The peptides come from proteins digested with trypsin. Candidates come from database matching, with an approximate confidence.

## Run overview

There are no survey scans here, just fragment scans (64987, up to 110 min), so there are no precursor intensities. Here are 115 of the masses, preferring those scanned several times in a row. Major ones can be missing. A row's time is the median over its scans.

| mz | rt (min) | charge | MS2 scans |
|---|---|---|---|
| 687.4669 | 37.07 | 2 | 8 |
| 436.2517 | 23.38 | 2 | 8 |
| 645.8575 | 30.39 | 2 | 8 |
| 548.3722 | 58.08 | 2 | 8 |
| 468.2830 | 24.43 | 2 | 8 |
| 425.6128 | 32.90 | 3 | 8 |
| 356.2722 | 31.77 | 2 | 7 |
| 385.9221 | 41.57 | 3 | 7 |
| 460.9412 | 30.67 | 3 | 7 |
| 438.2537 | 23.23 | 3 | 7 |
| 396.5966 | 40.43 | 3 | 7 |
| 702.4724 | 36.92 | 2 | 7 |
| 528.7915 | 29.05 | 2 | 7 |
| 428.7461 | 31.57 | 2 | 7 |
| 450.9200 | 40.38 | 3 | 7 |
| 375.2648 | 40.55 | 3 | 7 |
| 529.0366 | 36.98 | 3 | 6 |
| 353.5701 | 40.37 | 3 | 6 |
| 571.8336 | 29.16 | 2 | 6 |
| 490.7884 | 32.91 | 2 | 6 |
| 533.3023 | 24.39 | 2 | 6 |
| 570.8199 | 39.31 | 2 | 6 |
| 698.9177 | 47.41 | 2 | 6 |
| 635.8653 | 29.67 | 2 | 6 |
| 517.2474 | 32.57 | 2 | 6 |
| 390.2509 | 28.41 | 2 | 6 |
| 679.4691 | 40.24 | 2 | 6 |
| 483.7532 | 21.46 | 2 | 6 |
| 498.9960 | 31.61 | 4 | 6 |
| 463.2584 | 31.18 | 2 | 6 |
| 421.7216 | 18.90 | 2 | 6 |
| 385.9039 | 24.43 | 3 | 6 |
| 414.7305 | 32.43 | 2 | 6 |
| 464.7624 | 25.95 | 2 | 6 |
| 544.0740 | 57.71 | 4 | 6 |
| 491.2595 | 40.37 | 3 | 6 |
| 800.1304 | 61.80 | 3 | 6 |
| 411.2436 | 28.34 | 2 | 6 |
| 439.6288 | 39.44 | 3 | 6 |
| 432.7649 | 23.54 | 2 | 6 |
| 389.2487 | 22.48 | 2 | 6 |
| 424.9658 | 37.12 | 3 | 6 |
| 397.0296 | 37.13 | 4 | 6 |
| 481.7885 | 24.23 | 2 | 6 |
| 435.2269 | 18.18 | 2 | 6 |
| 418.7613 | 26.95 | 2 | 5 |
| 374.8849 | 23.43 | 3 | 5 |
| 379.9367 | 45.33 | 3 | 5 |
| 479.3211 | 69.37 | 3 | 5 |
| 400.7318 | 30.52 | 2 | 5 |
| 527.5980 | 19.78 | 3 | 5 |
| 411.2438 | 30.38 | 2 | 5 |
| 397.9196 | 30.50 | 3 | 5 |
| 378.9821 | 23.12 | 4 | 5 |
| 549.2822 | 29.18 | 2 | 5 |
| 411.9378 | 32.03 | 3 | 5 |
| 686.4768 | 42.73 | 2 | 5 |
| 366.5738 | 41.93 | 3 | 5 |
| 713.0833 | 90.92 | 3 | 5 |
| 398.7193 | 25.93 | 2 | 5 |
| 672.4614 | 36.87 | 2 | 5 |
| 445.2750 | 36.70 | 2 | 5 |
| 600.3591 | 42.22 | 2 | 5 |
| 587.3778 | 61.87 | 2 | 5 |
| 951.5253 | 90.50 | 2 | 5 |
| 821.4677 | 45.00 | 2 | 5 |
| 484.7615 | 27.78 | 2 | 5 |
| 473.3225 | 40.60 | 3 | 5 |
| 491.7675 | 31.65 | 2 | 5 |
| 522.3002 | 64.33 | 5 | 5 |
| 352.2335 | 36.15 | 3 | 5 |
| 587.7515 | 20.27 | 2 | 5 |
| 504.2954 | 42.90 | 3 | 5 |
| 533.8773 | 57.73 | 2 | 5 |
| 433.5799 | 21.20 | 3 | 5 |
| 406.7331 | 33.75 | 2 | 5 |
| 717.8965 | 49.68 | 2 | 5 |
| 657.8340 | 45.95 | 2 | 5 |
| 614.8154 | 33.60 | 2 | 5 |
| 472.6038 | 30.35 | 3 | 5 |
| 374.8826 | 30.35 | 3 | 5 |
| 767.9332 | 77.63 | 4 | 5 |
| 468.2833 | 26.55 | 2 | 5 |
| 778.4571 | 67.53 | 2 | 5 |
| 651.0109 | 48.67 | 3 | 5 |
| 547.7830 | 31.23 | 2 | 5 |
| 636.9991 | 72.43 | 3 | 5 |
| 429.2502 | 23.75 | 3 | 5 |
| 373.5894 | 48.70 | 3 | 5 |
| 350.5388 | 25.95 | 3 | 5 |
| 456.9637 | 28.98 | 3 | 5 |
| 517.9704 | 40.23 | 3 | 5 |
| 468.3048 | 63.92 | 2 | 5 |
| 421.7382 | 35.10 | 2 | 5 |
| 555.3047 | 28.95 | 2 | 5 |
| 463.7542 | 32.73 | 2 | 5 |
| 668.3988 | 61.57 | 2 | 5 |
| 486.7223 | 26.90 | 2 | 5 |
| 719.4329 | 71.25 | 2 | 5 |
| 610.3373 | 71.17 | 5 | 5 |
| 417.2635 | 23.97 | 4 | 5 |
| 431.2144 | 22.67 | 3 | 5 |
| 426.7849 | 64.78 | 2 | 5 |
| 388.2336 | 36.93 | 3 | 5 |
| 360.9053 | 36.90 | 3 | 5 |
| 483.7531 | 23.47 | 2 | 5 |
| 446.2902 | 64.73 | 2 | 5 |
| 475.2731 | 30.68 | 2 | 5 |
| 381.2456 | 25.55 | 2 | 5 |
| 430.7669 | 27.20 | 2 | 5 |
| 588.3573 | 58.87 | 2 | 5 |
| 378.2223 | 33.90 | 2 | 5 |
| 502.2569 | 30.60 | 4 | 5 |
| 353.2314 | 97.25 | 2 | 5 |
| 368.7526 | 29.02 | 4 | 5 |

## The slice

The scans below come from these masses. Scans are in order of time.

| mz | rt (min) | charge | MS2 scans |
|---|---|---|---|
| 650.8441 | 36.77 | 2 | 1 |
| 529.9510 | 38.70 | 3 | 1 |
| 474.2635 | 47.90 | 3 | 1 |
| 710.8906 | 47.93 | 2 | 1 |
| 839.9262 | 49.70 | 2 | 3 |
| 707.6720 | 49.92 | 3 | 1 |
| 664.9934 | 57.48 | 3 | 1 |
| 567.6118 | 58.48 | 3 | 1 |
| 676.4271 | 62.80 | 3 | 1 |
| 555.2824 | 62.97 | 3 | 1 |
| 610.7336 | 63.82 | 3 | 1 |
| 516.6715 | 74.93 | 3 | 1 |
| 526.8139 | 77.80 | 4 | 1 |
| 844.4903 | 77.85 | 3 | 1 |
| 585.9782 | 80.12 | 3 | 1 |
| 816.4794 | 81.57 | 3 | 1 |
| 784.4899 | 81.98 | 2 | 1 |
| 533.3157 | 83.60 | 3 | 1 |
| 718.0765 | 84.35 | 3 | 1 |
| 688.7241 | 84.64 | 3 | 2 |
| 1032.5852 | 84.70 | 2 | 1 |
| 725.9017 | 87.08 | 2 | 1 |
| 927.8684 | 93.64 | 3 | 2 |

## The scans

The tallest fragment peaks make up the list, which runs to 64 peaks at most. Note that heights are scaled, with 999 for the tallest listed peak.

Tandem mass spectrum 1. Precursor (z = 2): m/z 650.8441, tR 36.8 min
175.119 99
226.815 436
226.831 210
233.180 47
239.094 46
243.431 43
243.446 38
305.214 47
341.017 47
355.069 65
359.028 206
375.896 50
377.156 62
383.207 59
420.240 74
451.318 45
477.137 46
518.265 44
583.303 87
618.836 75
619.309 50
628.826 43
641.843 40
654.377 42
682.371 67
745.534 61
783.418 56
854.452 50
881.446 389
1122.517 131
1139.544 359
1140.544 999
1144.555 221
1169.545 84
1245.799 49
Matches:
* [+304.2071]-DYVTANSAR - almost certain
Fragment assignments:
175.119: y1 +R
518.265: y5
619.309: y6 +T
881.446: y8 +YV
420.240: b1 +[+304.2071]-D
583.303: b2 +Y
682.371: b3 +V
783.418: b4 +T
854.452: b5 +A
654.377: a3
641.843: parent-H2O(2+)
305.214: cleaved tag

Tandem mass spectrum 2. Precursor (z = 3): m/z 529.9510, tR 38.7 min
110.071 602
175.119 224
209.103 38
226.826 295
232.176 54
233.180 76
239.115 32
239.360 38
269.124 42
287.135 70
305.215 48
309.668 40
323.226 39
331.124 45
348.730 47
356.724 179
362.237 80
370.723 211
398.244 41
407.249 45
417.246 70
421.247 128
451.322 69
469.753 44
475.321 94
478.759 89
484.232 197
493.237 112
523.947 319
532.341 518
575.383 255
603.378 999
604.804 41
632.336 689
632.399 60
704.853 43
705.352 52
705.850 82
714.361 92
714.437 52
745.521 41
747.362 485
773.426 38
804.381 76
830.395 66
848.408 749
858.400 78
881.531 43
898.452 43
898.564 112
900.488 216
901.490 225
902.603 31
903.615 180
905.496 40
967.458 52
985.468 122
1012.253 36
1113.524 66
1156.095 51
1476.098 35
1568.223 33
Matches:
* [+304.2071]-GLGAHTDSGALER - almost certain
Fragment assignments:
175.119: y1 +R
417.246: y3 +LE
632.336: y6 +SGA
747.362: y7 +D
848.408: y8 +T
985.468: y9 +H
493.237: y9(2+)
1113.524: y11 +GA
362.237: b1 +[+304.2071]-G
475.321: b2 +L
532.341: b3 +G
603.378: b4 +A
370.723: b5(2+) +H
421.247: b6(2+) +T
478.759: b7(2+) +D
287.135: y2-NH3
830.395: y8-H2O
967.458: y9-H2O
484.232: y9-H2O(2+)
604.804: y12-H2O(2+)
469.753: b7-H2O(2+)
575.383: a4
523.947: parent-H2O(3+)
209.103: int(AH)
239.115: int(HT)
331.124: int(DSGA)
110.071: imm H
305.215: cleaved tag

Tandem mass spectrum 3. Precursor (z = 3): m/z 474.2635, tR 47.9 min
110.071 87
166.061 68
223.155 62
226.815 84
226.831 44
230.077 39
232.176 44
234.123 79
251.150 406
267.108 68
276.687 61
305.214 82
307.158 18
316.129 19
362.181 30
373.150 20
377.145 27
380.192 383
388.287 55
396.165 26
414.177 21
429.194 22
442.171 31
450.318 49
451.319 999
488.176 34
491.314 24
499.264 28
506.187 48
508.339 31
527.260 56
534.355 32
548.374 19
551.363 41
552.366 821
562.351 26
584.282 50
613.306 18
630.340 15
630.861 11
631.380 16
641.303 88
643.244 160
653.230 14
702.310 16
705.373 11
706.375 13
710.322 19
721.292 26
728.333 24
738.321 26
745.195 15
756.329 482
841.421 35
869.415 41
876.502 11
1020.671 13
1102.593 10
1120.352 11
Matches:
* LHEFGGDITK[+304.2071] - almost certain
Fragment assignments:
451.319: y1 +K[+304.2071]
552.366: y2 +T
276.687: y2(2+)
251.150: b2 +LH
380.192: b3 +E
527.260: b4 +F
584.282: b5 +G
641.303: b6 +G
756.329: b7 +D
869.415: b8 +I
534.355: y2-H2O
876.502: y6-H2O
362.181: b3-H2O
738.321: b7-H2O
223.155: a2
499.264: a4
613.306: a6
728.333: a7
841.421: a8
230.077: int(GGD)
267.108: int(HE)
377.145: int(FGGD)
396.165: int(HEF-H2O)
414.177: int(HEF)
110.071: imm H
305.214: cleaved tag

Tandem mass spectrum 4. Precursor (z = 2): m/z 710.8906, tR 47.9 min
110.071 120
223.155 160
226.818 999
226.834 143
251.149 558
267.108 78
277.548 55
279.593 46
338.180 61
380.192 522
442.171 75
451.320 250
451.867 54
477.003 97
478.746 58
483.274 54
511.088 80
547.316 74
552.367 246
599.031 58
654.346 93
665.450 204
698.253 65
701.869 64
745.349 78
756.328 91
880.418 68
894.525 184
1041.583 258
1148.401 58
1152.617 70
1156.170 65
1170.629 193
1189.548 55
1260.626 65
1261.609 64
The same neutral mass as scan 3, in a different charge state and at about the same time. The peaks in common include that scan's b2, b3, b7, y1 and y2.
Matches:
* LHEFGGDITK[+304.2071] - almost certain
Fragment assignments:
451.320: y1 +K[+304.2071]
552.367: y2 +T
665.450: y3 +I
894.525: y6 +GGD
1041.583: y7 +F
1170.629: y8 +E
654.346: y9(2+) +H
251.149: b2 +LH
380.192: b3 +E
756.328: b7
1152.617: y8-H2O
223.155: a2
267.108: int(HE)
110.071: imm H

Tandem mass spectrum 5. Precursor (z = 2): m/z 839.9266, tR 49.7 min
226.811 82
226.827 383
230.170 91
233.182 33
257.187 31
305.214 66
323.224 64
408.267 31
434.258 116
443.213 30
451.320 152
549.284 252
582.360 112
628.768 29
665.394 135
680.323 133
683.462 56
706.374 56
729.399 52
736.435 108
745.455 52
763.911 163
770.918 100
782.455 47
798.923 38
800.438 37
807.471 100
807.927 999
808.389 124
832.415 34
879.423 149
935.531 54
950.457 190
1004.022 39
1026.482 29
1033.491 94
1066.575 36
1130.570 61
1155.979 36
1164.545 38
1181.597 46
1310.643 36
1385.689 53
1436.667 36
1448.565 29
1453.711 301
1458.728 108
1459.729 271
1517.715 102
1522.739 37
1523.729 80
Matches:
* [+304.2071]-EDMQAAM[+15.9949]MK[+304.2071] - almost certain
Fragment assignments:
451.320: y1 +K[+304.2071]
582.360: y2 +M
729.399: y3 +M[+15.9949]
800.438: y4 +A
1130.570: y7 +MQA
434.258: b1 +[+304.2071]-E
549.284: b2 +D
680.323: b3 +M
808.389: b4 +Q
879.423: b5 +A
950.457: b6 +A
665.394: y3-CH4SO
736.435: y4-CH4SO
807.471: y5-CH4SO
935.531: y6-CH4SO
1066.575: y7-CH4SO
1181.597: y8-CH4SO
1033.491: b7-CH4SO
807.927: parent-CH4SO(2+)
305.214: cleaved tag

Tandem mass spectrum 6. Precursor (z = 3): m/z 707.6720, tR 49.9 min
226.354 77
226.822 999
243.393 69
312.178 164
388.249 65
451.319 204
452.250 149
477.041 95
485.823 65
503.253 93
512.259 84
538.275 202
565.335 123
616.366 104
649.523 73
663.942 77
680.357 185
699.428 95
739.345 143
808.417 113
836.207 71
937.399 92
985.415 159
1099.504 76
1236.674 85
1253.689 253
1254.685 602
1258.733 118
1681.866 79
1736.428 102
Matches:
* [+304.2071]-M[+15.9949]IDQNTLDMSNPEHR - almost certain
Fragment assignments:
312.178: y2 +HR
538.275: y4 +PE
739.345: y6 +SN
985.415: y8 +DM
452.250: b1 +[+304.2071]-M[+15.9949]
565.335: b2 +I
680.357: b3 +D
808.417: b4 +Q
616.366: b3-CH4SO

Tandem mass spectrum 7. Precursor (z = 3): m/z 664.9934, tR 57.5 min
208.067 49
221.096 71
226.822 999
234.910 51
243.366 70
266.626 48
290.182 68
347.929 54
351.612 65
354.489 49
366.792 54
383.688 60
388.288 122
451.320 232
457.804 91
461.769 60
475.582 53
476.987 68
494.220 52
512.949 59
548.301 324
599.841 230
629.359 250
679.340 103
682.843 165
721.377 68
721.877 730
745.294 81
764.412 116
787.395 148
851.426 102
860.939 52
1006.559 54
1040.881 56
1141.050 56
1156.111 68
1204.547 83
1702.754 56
Matches:
* [+304.2071]-NEMSK[+304.2071]EDMQAAM - almost certain
Fragment assignments:
221.096: y2 +AM
548.301: b2 +[+304.2071]-NE
679.340: b3 +M
599.841: b5(2+) +SK[+304.2071]
721.877: b7(2+) +ED
787.395: b8(2+) +M
851.426: b9(2+) +Q
764.412: int(SK[+304.2071]ED)

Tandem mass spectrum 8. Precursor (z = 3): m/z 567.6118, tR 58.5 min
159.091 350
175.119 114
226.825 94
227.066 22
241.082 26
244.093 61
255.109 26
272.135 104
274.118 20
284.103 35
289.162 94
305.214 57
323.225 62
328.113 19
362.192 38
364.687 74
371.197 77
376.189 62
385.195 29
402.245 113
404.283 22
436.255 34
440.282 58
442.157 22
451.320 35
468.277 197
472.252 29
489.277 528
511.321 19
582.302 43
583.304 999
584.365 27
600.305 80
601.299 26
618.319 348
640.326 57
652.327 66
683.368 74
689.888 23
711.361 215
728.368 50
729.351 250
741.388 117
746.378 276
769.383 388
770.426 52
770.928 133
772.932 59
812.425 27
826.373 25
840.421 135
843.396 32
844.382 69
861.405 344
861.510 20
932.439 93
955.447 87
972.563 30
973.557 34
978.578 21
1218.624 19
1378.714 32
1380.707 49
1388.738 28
Matches:
* [+304.2071]-YDWADQESLNR - almost certain
Fragment assignments:
175.119: y1 +R
289.162: y2 +N
402.245: y3 +L
489.277: y4 +S
618.319: y5 +E
746.378: y6 +Q
861.405: y7 +D
932.439: y8 +A
468.277: b1 +[+304.2071]-Y
583.304: b2 +D
769.383: b3 +W
840.421: b4 +A
955.447: b5 +D
272.135: y2-NH3
472.252: y4-NH3
600.305: y5-H2O
601.299: y5-NH3
728.368: y6-H2O
729.351: y6-NH3
364.687: y6-H2O(2+)
843.396: y7-H2O
844.382: y7-NH3
440.282: a1
741.388: a3
812.425: a4
244.093: int(DQ)
159.091: imm W
305.214: cleaved tag

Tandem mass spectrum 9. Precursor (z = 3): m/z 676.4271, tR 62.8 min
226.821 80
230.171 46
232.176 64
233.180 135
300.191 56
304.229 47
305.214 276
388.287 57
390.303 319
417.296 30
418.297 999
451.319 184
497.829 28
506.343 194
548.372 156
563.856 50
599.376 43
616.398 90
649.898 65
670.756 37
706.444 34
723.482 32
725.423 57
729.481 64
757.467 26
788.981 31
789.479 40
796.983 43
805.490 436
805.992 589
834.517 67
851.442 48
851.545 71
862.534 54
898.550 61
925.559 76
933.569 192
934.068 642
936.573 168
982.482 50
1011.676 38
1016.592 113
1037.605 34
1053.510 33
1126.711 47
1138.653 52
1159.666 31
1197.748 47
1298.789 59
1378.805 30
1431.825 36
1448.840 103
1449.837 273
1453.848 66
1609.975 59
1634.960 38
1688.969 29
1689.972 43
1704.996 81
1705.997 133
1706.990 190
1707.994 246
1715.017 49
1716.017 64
Matches:
* [+304.2071]-LPTLTADQK[+304.2071]K[+304.2071] - almost certain
Fragment assignments:
451.319: y1 +K[+304.2071]
1011.676: y3 +QK[+304.2071]
506.343: y3(2+)
1126.711: y4 +D
563.856: y4(2+)
1197.748: y5 +A
599.376: y5(2+)
1298.789: y6 +T
649.898: y6(2+)
706.444: y7(2+) +L
1609.975: y9 +PT
805.490: y9(2+)
418.297: b1 +[+304.2071]-L
616.398: b3 +PT
729.481: b4 +L
1016.592: b7 +TAD
788.981: b9(2+) +QK[+304.2071]
497.829: y3-NH3(2+)
796.983: y9-NH3(2+)
390.303: a1
670.756: parent-NH3(3+)
305.214: cleaved tag
789.479: b9(2+) M+1
805.992: y9(2+) M+1

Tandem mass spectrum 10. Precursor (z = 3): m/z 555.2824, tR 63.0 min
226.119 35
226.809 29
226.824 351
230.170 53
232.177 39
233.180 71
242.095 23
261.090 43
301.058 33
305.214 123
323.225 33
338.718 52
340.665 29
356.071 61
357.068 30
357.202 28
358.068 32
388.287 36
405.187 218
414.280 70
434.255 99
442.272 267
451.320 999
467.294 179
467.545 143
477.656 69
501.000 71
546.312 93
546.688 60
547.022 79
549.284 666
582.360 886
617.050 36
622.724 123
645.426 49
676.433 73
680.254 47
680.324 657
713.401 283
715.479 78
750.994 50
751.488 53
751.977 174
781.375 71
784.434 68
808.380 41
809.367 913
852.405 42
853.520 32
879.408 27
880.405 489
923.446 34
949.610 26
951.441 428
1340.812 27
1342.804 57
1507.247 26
Relative to scan 5, the neutral mass is about 15.01 Da lighter. The peaks in common include that scan's b1, b2, b3, y1 and y2.
Matches:
* [+304.2071]-EDMQ[+0.9840]AAMMK[+304.2071] - almost certain
Fragment assignments:
451.320: y1 +K[+304.2071]
582.360: y2 +M
713.401: y3 +M
357.202: y3(2+)
784.434: y4 +A
434.255: b1 +[+304.2071]-E
549.284: b2 +D
680.324: b3 +M
809.367: b4 +Q[+0.9840]
880.405: b5 +A
951.441: b6 +A
781.375: a4
852.405: a5
923.446: a6
261.090: int(MQ[+0.9840])
305.214: cleaved tag

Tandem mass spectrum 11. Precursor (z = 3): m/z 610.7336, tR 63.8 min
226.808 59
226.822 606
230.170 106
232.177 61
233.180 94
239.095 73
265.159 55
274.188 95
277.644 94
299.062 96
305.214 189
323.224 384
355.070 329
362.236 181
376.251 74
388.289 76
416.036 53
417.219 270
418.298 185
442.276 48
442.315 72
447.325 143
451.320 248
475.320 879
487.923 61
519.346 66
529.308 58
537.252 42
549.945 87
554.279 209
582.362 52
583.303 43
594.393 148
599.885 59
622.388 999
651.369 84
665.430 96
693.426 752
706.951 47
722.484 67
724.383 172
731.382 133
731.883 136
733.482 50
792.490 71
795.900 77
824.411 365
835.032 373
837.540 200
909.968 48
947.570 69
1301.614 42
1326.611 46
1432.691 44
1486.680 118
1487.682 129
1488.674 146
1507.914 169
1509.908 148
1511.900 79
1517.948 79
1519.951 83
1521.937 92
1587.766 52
Matches:
* [+304.2071]-LTITVDK[+304.2071]K[+304.2071] - highly likely
Fragment assignments:
451.320: y1 +K[+304.2071]
442.315: y2(2+) +K[+304.2071]
599.885: y5(2+) +TVD
706.951: y7(2+) +TI
418.298: b1 +[+304.2071]-L
519.346: b2 +T
733.482: b4 +IT
947.570: b6 +VD
305.214: cleaved tag

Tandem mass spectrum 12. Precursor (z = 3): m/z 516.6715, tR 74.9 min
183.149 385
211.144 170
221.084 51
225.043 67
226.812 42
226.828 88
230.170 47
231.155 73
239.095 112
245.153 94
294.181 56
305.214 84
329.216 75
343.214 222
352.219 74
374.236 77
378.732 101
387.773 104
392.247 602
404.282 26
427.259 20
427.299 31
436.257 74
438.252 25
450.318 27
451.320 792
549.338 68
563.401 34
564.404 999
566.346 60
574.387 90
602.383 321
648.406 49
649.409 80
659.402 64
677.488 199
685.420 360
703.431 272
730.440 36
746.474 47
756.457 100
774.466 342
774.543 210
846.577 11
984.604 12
Matches:
* [+304.2071]-SPLTAPILK[+304.2071] - almost certain
Fragment assignments:
451.320: y1 +K[+304.2071]
564.404: y2 +L
677.488: y3 +I
774.543: y4 +P
387.773: y4(2+)
392.247: b1 +[+304.2071]-S
602.383: b3 +PL
703.431: b4 +T
774.466: b5 +A
984.604: b7 +PI
685.420: b4-H2O
756.457: b5-H2O
574.387: a3
746.474: a5
183.149: int(PL-CO)
211.144: int(PL)
305.214: cleaved tag

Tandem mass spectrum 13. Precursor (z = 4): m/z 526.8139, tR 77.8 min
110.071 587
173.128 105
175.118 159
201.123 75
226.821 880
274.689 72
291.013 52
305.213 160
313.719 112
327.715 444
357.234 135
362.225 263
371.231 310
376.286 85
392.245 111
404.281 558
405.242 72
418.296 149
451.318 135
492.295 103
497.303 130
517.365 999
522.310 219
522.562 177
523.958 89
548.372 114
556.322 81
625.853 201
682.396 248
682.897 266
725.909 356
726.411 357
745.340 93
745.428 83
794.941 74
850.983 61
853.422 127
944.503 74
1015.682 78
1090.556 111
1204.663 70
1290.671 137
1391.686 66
Matches:
* [+304.2071]-VLHSLEQALSK[+304.2071]DR - almost certain
Fragment assignments:
175.118: y1 +R
405.242: y4(2+) +SK[+304.2071]D
497.303: y6(2+) +AL
625.853: y8(2+) +EQ
682.396: y9(2+) +L
725.909: y10(2+) +S
850.983: y12(2+) +LH
404.281: b1 +[+304.2071]-V
517.365: b2 +L
327.715: b3(2+) +H
371.231: b4(2+) +S
492.295: b6(2+) +LE
556.322: b7(2+) +Q
362.225: b4-H2O(2+)
682.897: b10-H2O(2+)
376.286: a1
522.310: parent-H2O(4+)
522.562: parent-NH3(4+)
173.128: int(SL-CO)
201.123: int(SL)
110.071: imm H
305.213: cleaved tag
726.411: y10(2+) M+1

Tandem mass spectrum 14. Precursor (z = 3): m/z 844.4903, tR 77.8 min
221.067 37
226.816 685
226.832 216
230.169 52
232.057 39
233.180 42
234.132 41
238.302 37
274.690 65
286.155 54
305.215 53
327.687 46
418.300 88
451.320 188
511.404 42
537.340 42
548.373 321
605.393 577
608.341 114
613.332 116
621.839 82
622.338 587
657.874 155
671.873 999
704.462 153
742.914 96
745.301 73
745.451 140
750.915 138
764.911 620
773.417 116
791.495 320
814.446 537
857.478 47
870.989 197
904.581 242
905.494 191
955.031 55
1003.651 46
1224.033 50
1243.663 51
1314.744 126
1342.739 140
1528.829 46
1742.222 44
Matches:
* [+304.2071]-LRDANPGSQVWVLSVGPK[+304.2071] - almost certain
Fragment assignments:
451.320: y1 +K[+304.2071]
548.373: y2 +P
274.690: y2(2+)
605.393: y3 +G
704.462: y4 +V
791.495: y5 +S
904.581: y6 +L
1003.651: y7 +V
418.300: b1 +[+304.2071]-L
1243.663: b9
622.338: b9(2+)
1342.739: b10 +V
671.873: b10(2+)
1528.829: b11 +W
764.911: b11(2+)
814.446: b12(2+) +V
870.989: b13(2+) +L
857.478: b5-NH3
613.332: b9-H2O(2+)
905.494: b14-H2O(2+)
955.031: b15-H2O(2+)
1314.744: a10
286.155: int(VW)
305.215: cleaved tag

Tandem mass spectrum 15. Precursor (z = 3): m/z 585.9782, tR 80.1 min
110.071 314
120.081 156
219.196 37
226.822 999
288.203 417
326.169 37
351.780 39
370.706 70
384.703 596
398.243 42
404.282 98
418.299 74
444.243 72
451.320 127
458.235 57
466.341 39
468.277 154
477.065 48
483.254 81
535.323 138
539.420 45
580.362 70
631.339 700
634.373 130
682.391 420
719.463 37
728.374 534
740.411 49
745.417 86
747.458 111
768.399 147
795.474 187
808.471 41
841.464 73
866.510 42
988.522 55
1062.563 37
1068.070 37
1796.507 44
Matches:
* [+304.2071]-YYHFIPMPDLR - almost certain
Fragment assignments:
288.203: y2 +LR
728.374: y6
841.464: y7 +I
988.522: y8 +F
468.277: b1 +[+304.2071]-Y
631.339: b2 +Y
768.399: b3 +H
384.703: b3(2+)
458.235: b4(2+) +F
483.254: y4-NH3
740.411: a3
326.169: int(PDL)
110.071: imm H
120.081: imm F

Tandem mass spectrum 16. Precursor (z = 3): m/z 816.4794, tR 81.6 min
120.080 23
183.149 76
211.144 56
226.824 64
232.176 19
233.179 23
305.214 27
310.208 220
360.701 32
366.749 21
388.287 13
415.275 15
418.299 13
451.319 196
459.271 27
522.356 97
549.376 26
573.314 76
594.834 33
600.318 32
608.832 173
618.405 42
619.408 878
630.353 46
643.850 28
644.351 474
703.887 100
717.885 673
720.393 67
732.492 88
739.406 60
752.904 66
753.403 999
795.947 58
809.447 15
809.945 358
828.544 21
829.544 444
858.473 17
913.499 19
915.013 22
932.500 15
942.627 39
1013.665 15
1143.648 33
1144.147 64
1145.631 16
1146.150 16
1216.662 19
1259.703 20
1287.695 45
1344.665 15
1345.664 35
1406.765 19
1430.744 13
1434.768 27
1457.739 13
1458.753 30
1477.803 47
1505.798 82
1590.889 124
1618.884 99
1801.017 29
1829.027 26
Matches:
* [+304.2071]-SGRDPISQAAFALPLPAK[+304.2071] - almost certain
Fragment assignments:
451.319: y1 +K[+304.2071]
522.356: y2 +A
619.408: y3 +P
310.208: y3(2+)
732.492: y4 +L
366.749: y4(2+)
829.544: y5 +P
415.275: y5(2+)
942.627: y6 +L
1013.665: y7 +A
720.393: b4
360.701: b4(2+)
573.314: b8(2+)
1216.662: b9 +A
608.832: b9(2+)
1287.695: b10 +A
644.351: b10(2+)
1434.768: b11 +F
717.885: b11(2+)
1505.798: b12 +A
753.403: b12(2+)
1618.884: b13 +L
809.945: b13(2+)
858.473: b14(2+) +P
1829.027: b15 +L
915.013: b15(2+)
913.499: b6-NH3
600.318: b9-NH3(2+)
1259.703: a10
1406.765: a11
1477.803: a12
1590.889: a13
1801.017: a15
183.149: int(PI-CO)
211.144: int(PI)
120.080: imm F
305.214: cleaved tag

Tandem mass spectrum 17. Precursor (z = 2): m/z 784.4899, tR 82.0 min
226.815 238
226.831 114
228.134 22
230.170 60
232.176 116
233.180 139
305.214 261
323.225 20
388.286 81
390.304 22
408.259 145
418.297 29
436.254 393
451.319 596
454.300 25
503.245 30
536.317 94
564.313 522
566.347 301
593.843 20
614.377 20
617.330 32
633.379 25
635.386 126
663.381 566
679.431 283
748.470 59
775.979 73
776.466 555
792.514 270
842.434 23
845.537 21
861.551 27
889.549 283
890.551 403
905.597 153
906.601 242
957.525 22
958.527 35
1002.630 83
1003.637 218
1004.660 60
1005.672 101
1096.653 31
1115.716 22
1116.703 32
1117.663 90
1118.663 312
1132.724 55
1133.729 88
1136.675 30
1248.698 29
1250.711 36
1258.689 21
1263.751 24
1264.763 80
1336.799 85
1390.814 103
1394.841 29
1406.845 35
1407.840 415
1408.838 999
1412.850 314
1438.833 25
Matches:
* [+304.2071]-MQVILLDK[+304.2071] - almost certain
Fragment assignments:
451.319: y1 +K[+304.2071]
566.347: y2 +D
679.431: y3 +L
792.514: y4 +L
905.597: y5 +I
1004.660: y6 +V
1132.724: y7 +Q
436.254: b1 +[+304.2071]-M
564.313: b2 +Q
663.381: b3 +V
776.466: b4 +I
889.549: b5 +L
1002.630: b6 +L
1117.663: b7 +D
408.259: a1
536.317: a2
635.386: a3
748.470: a4
861.551: a5
775.979: parent-NH3(2+)
228.134: int(QV)
454.300: int(QVIL)
305.214: cleaved tag

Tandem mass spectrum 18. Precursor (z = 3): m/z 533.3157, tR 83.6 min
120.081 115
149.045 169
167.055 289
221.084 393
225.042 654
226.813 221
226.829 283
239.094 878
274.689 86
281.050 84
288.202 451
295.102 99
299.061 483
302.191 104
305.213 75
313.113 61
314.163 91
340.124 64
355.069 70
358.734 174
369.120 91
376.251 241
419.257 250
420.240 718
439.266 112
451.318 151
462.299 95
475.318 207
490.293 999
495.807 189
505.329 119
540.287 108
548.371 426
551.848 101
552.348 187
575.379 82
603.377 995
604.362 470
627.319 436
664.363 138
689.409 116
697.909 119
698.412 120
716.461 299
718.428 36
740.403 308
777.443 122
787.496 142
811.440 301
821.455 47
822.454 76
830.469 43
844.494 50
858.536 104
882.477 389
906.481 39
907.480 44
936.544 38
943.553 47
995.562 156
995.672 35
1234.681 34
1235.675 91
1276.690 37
Matches:
* [+304.2071]-NALLAALSHDLR - almost certain
Fragment assignments:
288.202: y2 +LR
540.287: y4 +HD
627.319: y5 +S
314.163: y5(2+)
740.403: y6 +L
811.440: y7 +A
882.477: y8 +A
995.562: y9 +L
419.257: b1 +[+304.2071]-N
490.293: b2 +A
603.377: b3 +L
716.461: b4 +L
787.496: b5 +A
858.536: b6 +A
462.299: a2
575.379: a3
340.124: int(SHD)
305.213: cleaved tag

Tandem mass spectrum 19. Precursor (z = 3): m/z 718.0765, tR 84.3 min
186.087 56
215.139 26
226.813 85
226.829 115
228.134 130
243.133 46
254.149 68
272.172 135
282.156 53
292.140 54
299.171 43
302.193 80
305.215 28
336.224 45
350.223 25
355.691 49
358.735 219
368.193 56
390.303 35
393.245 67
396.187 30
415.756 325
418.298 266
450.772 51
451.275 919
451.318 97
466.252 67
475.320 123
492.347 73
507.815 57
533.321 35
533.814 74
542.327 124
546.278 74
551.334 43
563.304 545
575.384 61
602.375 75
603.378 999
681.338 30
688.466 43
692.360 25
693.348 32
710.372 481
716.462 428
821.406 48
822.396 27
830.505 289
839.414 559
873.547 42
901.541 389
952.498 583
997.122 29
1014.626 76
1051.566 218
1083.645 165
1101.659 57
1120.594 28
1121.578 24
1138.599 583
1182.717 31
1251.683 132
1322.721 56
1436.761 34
Matches:
* [+304.2071]-IGQINALSVIEFPGHPR - almost certain
Fragment assignments:
272.172: y2 +PR
466.252: y4 +GH
563.304: y5 +P
282.156: y5(2+)
710.372: y6 +F
355.691: y6(2+)
839.414: y7 +E
952.498: y8 +I
1051.566: y9 +V
1138.599: y10 +S
1251.683: y11 +L
1322.721: y12 +A
1436.761: y13 +N
418.298: b1 +[+304.2071]-I
475.320: b2 +G
603.378: b3 +Q
716.462: b4 +I
830.505: b5 +N
901.541: b6 +A
1014.626: b7 +L
1101.659: b8 +S
546.278: y5-NH3
693.348: y6-NH3
821.406: y7-H2O
822.396: y7-NH3
1120.594: y10-H2O
1121.578: y10-NH3
1083.645: b8-H2O
1182.717: b9-H2O
390.303: a1
575.384: a3
688.466: a4
873.547: a6
186.087: int(GQ)
215.139: int(IE-CO)
228.134: int(IN)
243.133: int(IE)
292.140: int(PGH)
299.171: int(GQI)
305.215: cleaved tag

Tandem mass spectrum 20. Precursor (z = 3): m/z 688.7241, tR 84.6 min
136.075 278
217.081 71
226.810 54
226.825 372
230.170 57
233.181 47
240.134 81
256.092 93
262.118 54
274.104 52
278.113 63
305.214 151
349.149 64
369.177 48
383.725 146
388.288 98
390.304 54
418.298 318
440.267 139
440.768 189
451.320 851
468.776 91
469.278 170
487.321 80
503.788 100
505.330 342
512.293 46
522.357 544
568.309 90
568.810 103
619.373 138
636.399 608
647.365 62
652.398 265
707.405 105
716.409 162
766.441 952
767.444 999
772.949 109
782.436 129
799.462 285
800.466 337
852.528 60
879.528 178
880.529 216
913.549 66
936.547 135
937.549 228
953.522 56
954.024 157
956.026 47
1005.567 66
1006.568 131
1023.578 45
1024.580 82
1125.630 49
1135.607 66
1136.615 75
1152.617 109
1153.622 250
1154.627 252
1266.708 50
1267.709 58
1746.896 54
Matches:
* [+304.2071]-LSFNLGSELYNAK[+304.2071] - almost certain
Fragment assignments:
451.320: y1 +K[+304.2071]
522.357: y2 +A
636.399: y3 +N
799.462: y4 +Y
418.298: b1 +[+304.2071]-L
505.330: b2 +S
652.398: b3 +F
766.441: b4 +N
879.528: b5 +L
936.547: b6 +G
1023.578: b7 +S
1152.617: b8 +E
619.373: y3-NH3
782.436: y4-NH3
512.293: y6-H2O(2+)
487.321: b2-H2O
1005.567: b7-H2O
390.304: a1
217.081: int(SE)
256.092: int(GSE-H2O)
262.118: int(FN)
274.104: int(GSE)
278.113: int(YN)
349.149: int(SFN)
136.075: imm Y
305.214: cleaved tag

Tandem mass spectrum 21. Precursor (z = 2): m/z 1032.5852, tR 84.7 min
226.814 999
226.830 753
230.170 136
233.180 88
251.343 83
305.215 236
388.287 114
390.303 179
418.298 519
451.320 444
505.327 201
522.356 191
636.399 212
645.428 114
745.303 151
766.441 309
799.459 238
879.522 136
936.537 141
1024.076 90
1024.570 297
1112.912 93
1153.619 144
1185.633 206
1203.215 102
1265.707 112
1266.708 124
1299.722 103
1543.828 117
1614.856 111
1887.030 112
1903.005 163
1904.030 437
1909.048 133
The same neutral mass as scan 20, at another charge and at about the same time. Shared peaks include scan 20's b2, b4, b5, b6, y1, y2, y3 and y4.
Matches:
* [+304.2071]-LSFNLGSELYNAK[+304.2071] - almost certain
Fragment assignments:
451.320: y1 +K[+304.2071]
522.356: y2 +A
636.399: y3 +N
799.459: y4 +Y
1185.633: y8
418.298: b1 +[+304.2071]-L
505.327: b2 +S
766.441: b4 +FN
879.522: b5 +L
936.537: b6 +G
1265.707: b9 +SEL
1024.570: y6-NH3
390.303: a1
1024.076: parent-NH3(2+)
305.215: cleaved tag
1266.708: b9 M+1

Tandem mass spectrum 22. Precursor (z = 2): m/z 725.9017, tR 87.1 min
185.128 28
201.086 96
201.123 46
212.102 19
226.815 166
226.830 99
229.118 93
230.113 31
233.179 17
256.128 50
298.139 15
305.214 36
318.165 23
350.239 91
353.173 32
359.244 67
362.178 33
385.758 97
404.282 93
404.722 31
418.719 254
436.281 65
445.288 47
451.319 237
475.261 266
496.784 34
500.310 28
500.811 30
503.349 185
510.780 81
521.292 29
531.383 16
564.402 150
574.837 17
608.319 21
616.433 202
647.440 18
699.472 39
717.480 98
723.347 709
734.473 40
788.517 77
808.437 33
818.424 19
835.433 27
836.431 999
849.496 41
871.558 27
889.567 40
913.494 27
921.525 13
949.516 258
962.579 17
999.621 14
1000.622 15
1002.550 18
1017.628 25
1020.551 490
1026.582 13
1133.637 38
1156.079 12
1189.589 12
Matches:
* [+304.2071]-SESDILAIVEA - almost certain
Fragment assignments:
318.165: y3 +VEA
521.292: b2 +[+304.2071]-SE
608.319: b3 +S
723.347: b4 +D
836.431: b5 +I
949.516: b6 +L
1020.551: b7 +A
1133.637: b8 +I
201.086: y2-H2O
818.424: b5-H2O
1002.550: b7-H2O
808.437: a5
921.525: a6
185.128: int(LA)
201.123: int(DI-CO)
229.118: int(DI)
305.214: cleaved tag

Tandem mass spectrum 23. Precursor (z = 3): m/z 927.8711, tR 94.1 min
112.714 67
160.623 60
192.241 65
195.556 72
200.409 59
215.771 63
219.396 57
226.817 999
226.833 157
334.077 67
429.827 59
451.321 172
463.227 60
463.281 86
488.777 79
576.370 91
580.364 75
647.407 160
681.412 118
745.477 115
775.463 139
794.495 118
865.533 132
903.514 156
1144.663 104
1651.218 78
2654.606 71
Matches:
* [+304.2071]-GTIAQQLQN[+0.9840]GFLNLLALTEK[+304.2071] - more likely than not
* [+304.2071]-GTIAQQLQNGFLN[+0.9840]LLALTEK[+304.2071] - less likely
Fragment assignments, assuming the first:
451.321: y1 +K[+304.2071]
580.364: y2 +E
681.412: y3 +T
794.495: y4 +L
865.533: y5 +A
463.281: b2 +[+304.2071]-GT
576.370: b3 +I
647.407: b4 +A
775.463: b5 +Q
903.514: b6 +Q
1144.663: b8 +LQ

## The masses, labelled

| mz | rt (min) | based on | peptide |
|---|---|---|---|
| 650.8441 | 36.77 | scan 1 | [+304.2071]-DYVTANSAR |
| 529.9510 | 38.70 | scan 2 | [+304.2071]-GLGAHTDSGALER |
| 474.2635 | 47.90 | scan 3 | LHEFGGDITK[+304.2071] |
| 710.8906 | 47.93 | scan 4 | LHEFGGDITK[+304.2071] |
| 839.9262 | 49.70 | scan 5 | [+304.2071]-EDMQAAM[+15.9949]MK[+304.2071] |
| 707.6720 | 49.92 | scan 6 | [+304.2071]-M[+15.9949]IDQNTLDMSNPEHR |
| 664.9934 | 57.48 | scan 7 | [+304.2071]-NEMSK[+304.2071]EDMQAAM |
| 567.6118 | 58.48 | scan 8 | [+304.2071]-YDWADQESLNR |
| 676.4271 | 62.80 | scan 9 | [+304.2071]-LPTLTADQK[+304.2071]K[+304.2071] |
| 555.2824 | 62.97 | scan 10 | [+304.2071]-EDMQ[+0.9840]AAMMK[+304.2071] |
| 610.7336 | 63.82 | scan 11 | [+304.2071]-LTITVDK[+304.2071]K[+304.2071] |
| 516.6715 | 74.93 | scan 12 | [+304.2071]-SPLTAPILK[+304.2071] |
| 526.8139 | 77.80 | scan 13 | [+304.2071]-VLHSLEQALSK[+304.2071]DR |
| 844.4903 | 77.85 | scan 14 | [+304.2071]-LRDANPGSQVWVLSVGPK[+304.2071] |
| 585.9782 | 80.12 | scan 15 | [+304.2071]-YYHFIPMPDLR |
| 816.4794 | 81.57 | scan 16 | [+304.2071]-SGRDPISQAAFALPLPAK[+304.2071] |
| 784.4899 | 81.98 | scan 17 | [+304.2071]-MQVILLDK[+304.2071] |
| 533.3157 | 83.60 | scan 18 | [+304.2071]-NALLAALSHDLR |
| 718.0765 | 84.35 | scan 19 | [+304.2071]-IGQINALSVIEFPGHPR |
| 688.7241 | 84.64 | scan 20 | [+304.2071]-LSFNLGSELYNAK[+304.2071] |
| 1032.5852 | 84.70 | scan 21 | [+304.2071]-LSFNLGSELYNAK[+304.2071] |
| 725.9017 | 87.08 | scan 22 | [+304.2071]-SESDILAIVEA |
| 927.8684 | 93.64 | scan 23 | [+304.2071]-GTIAQQLQN[+0.9840]GFLNLLALTEK[+304.2071] (uncertain) |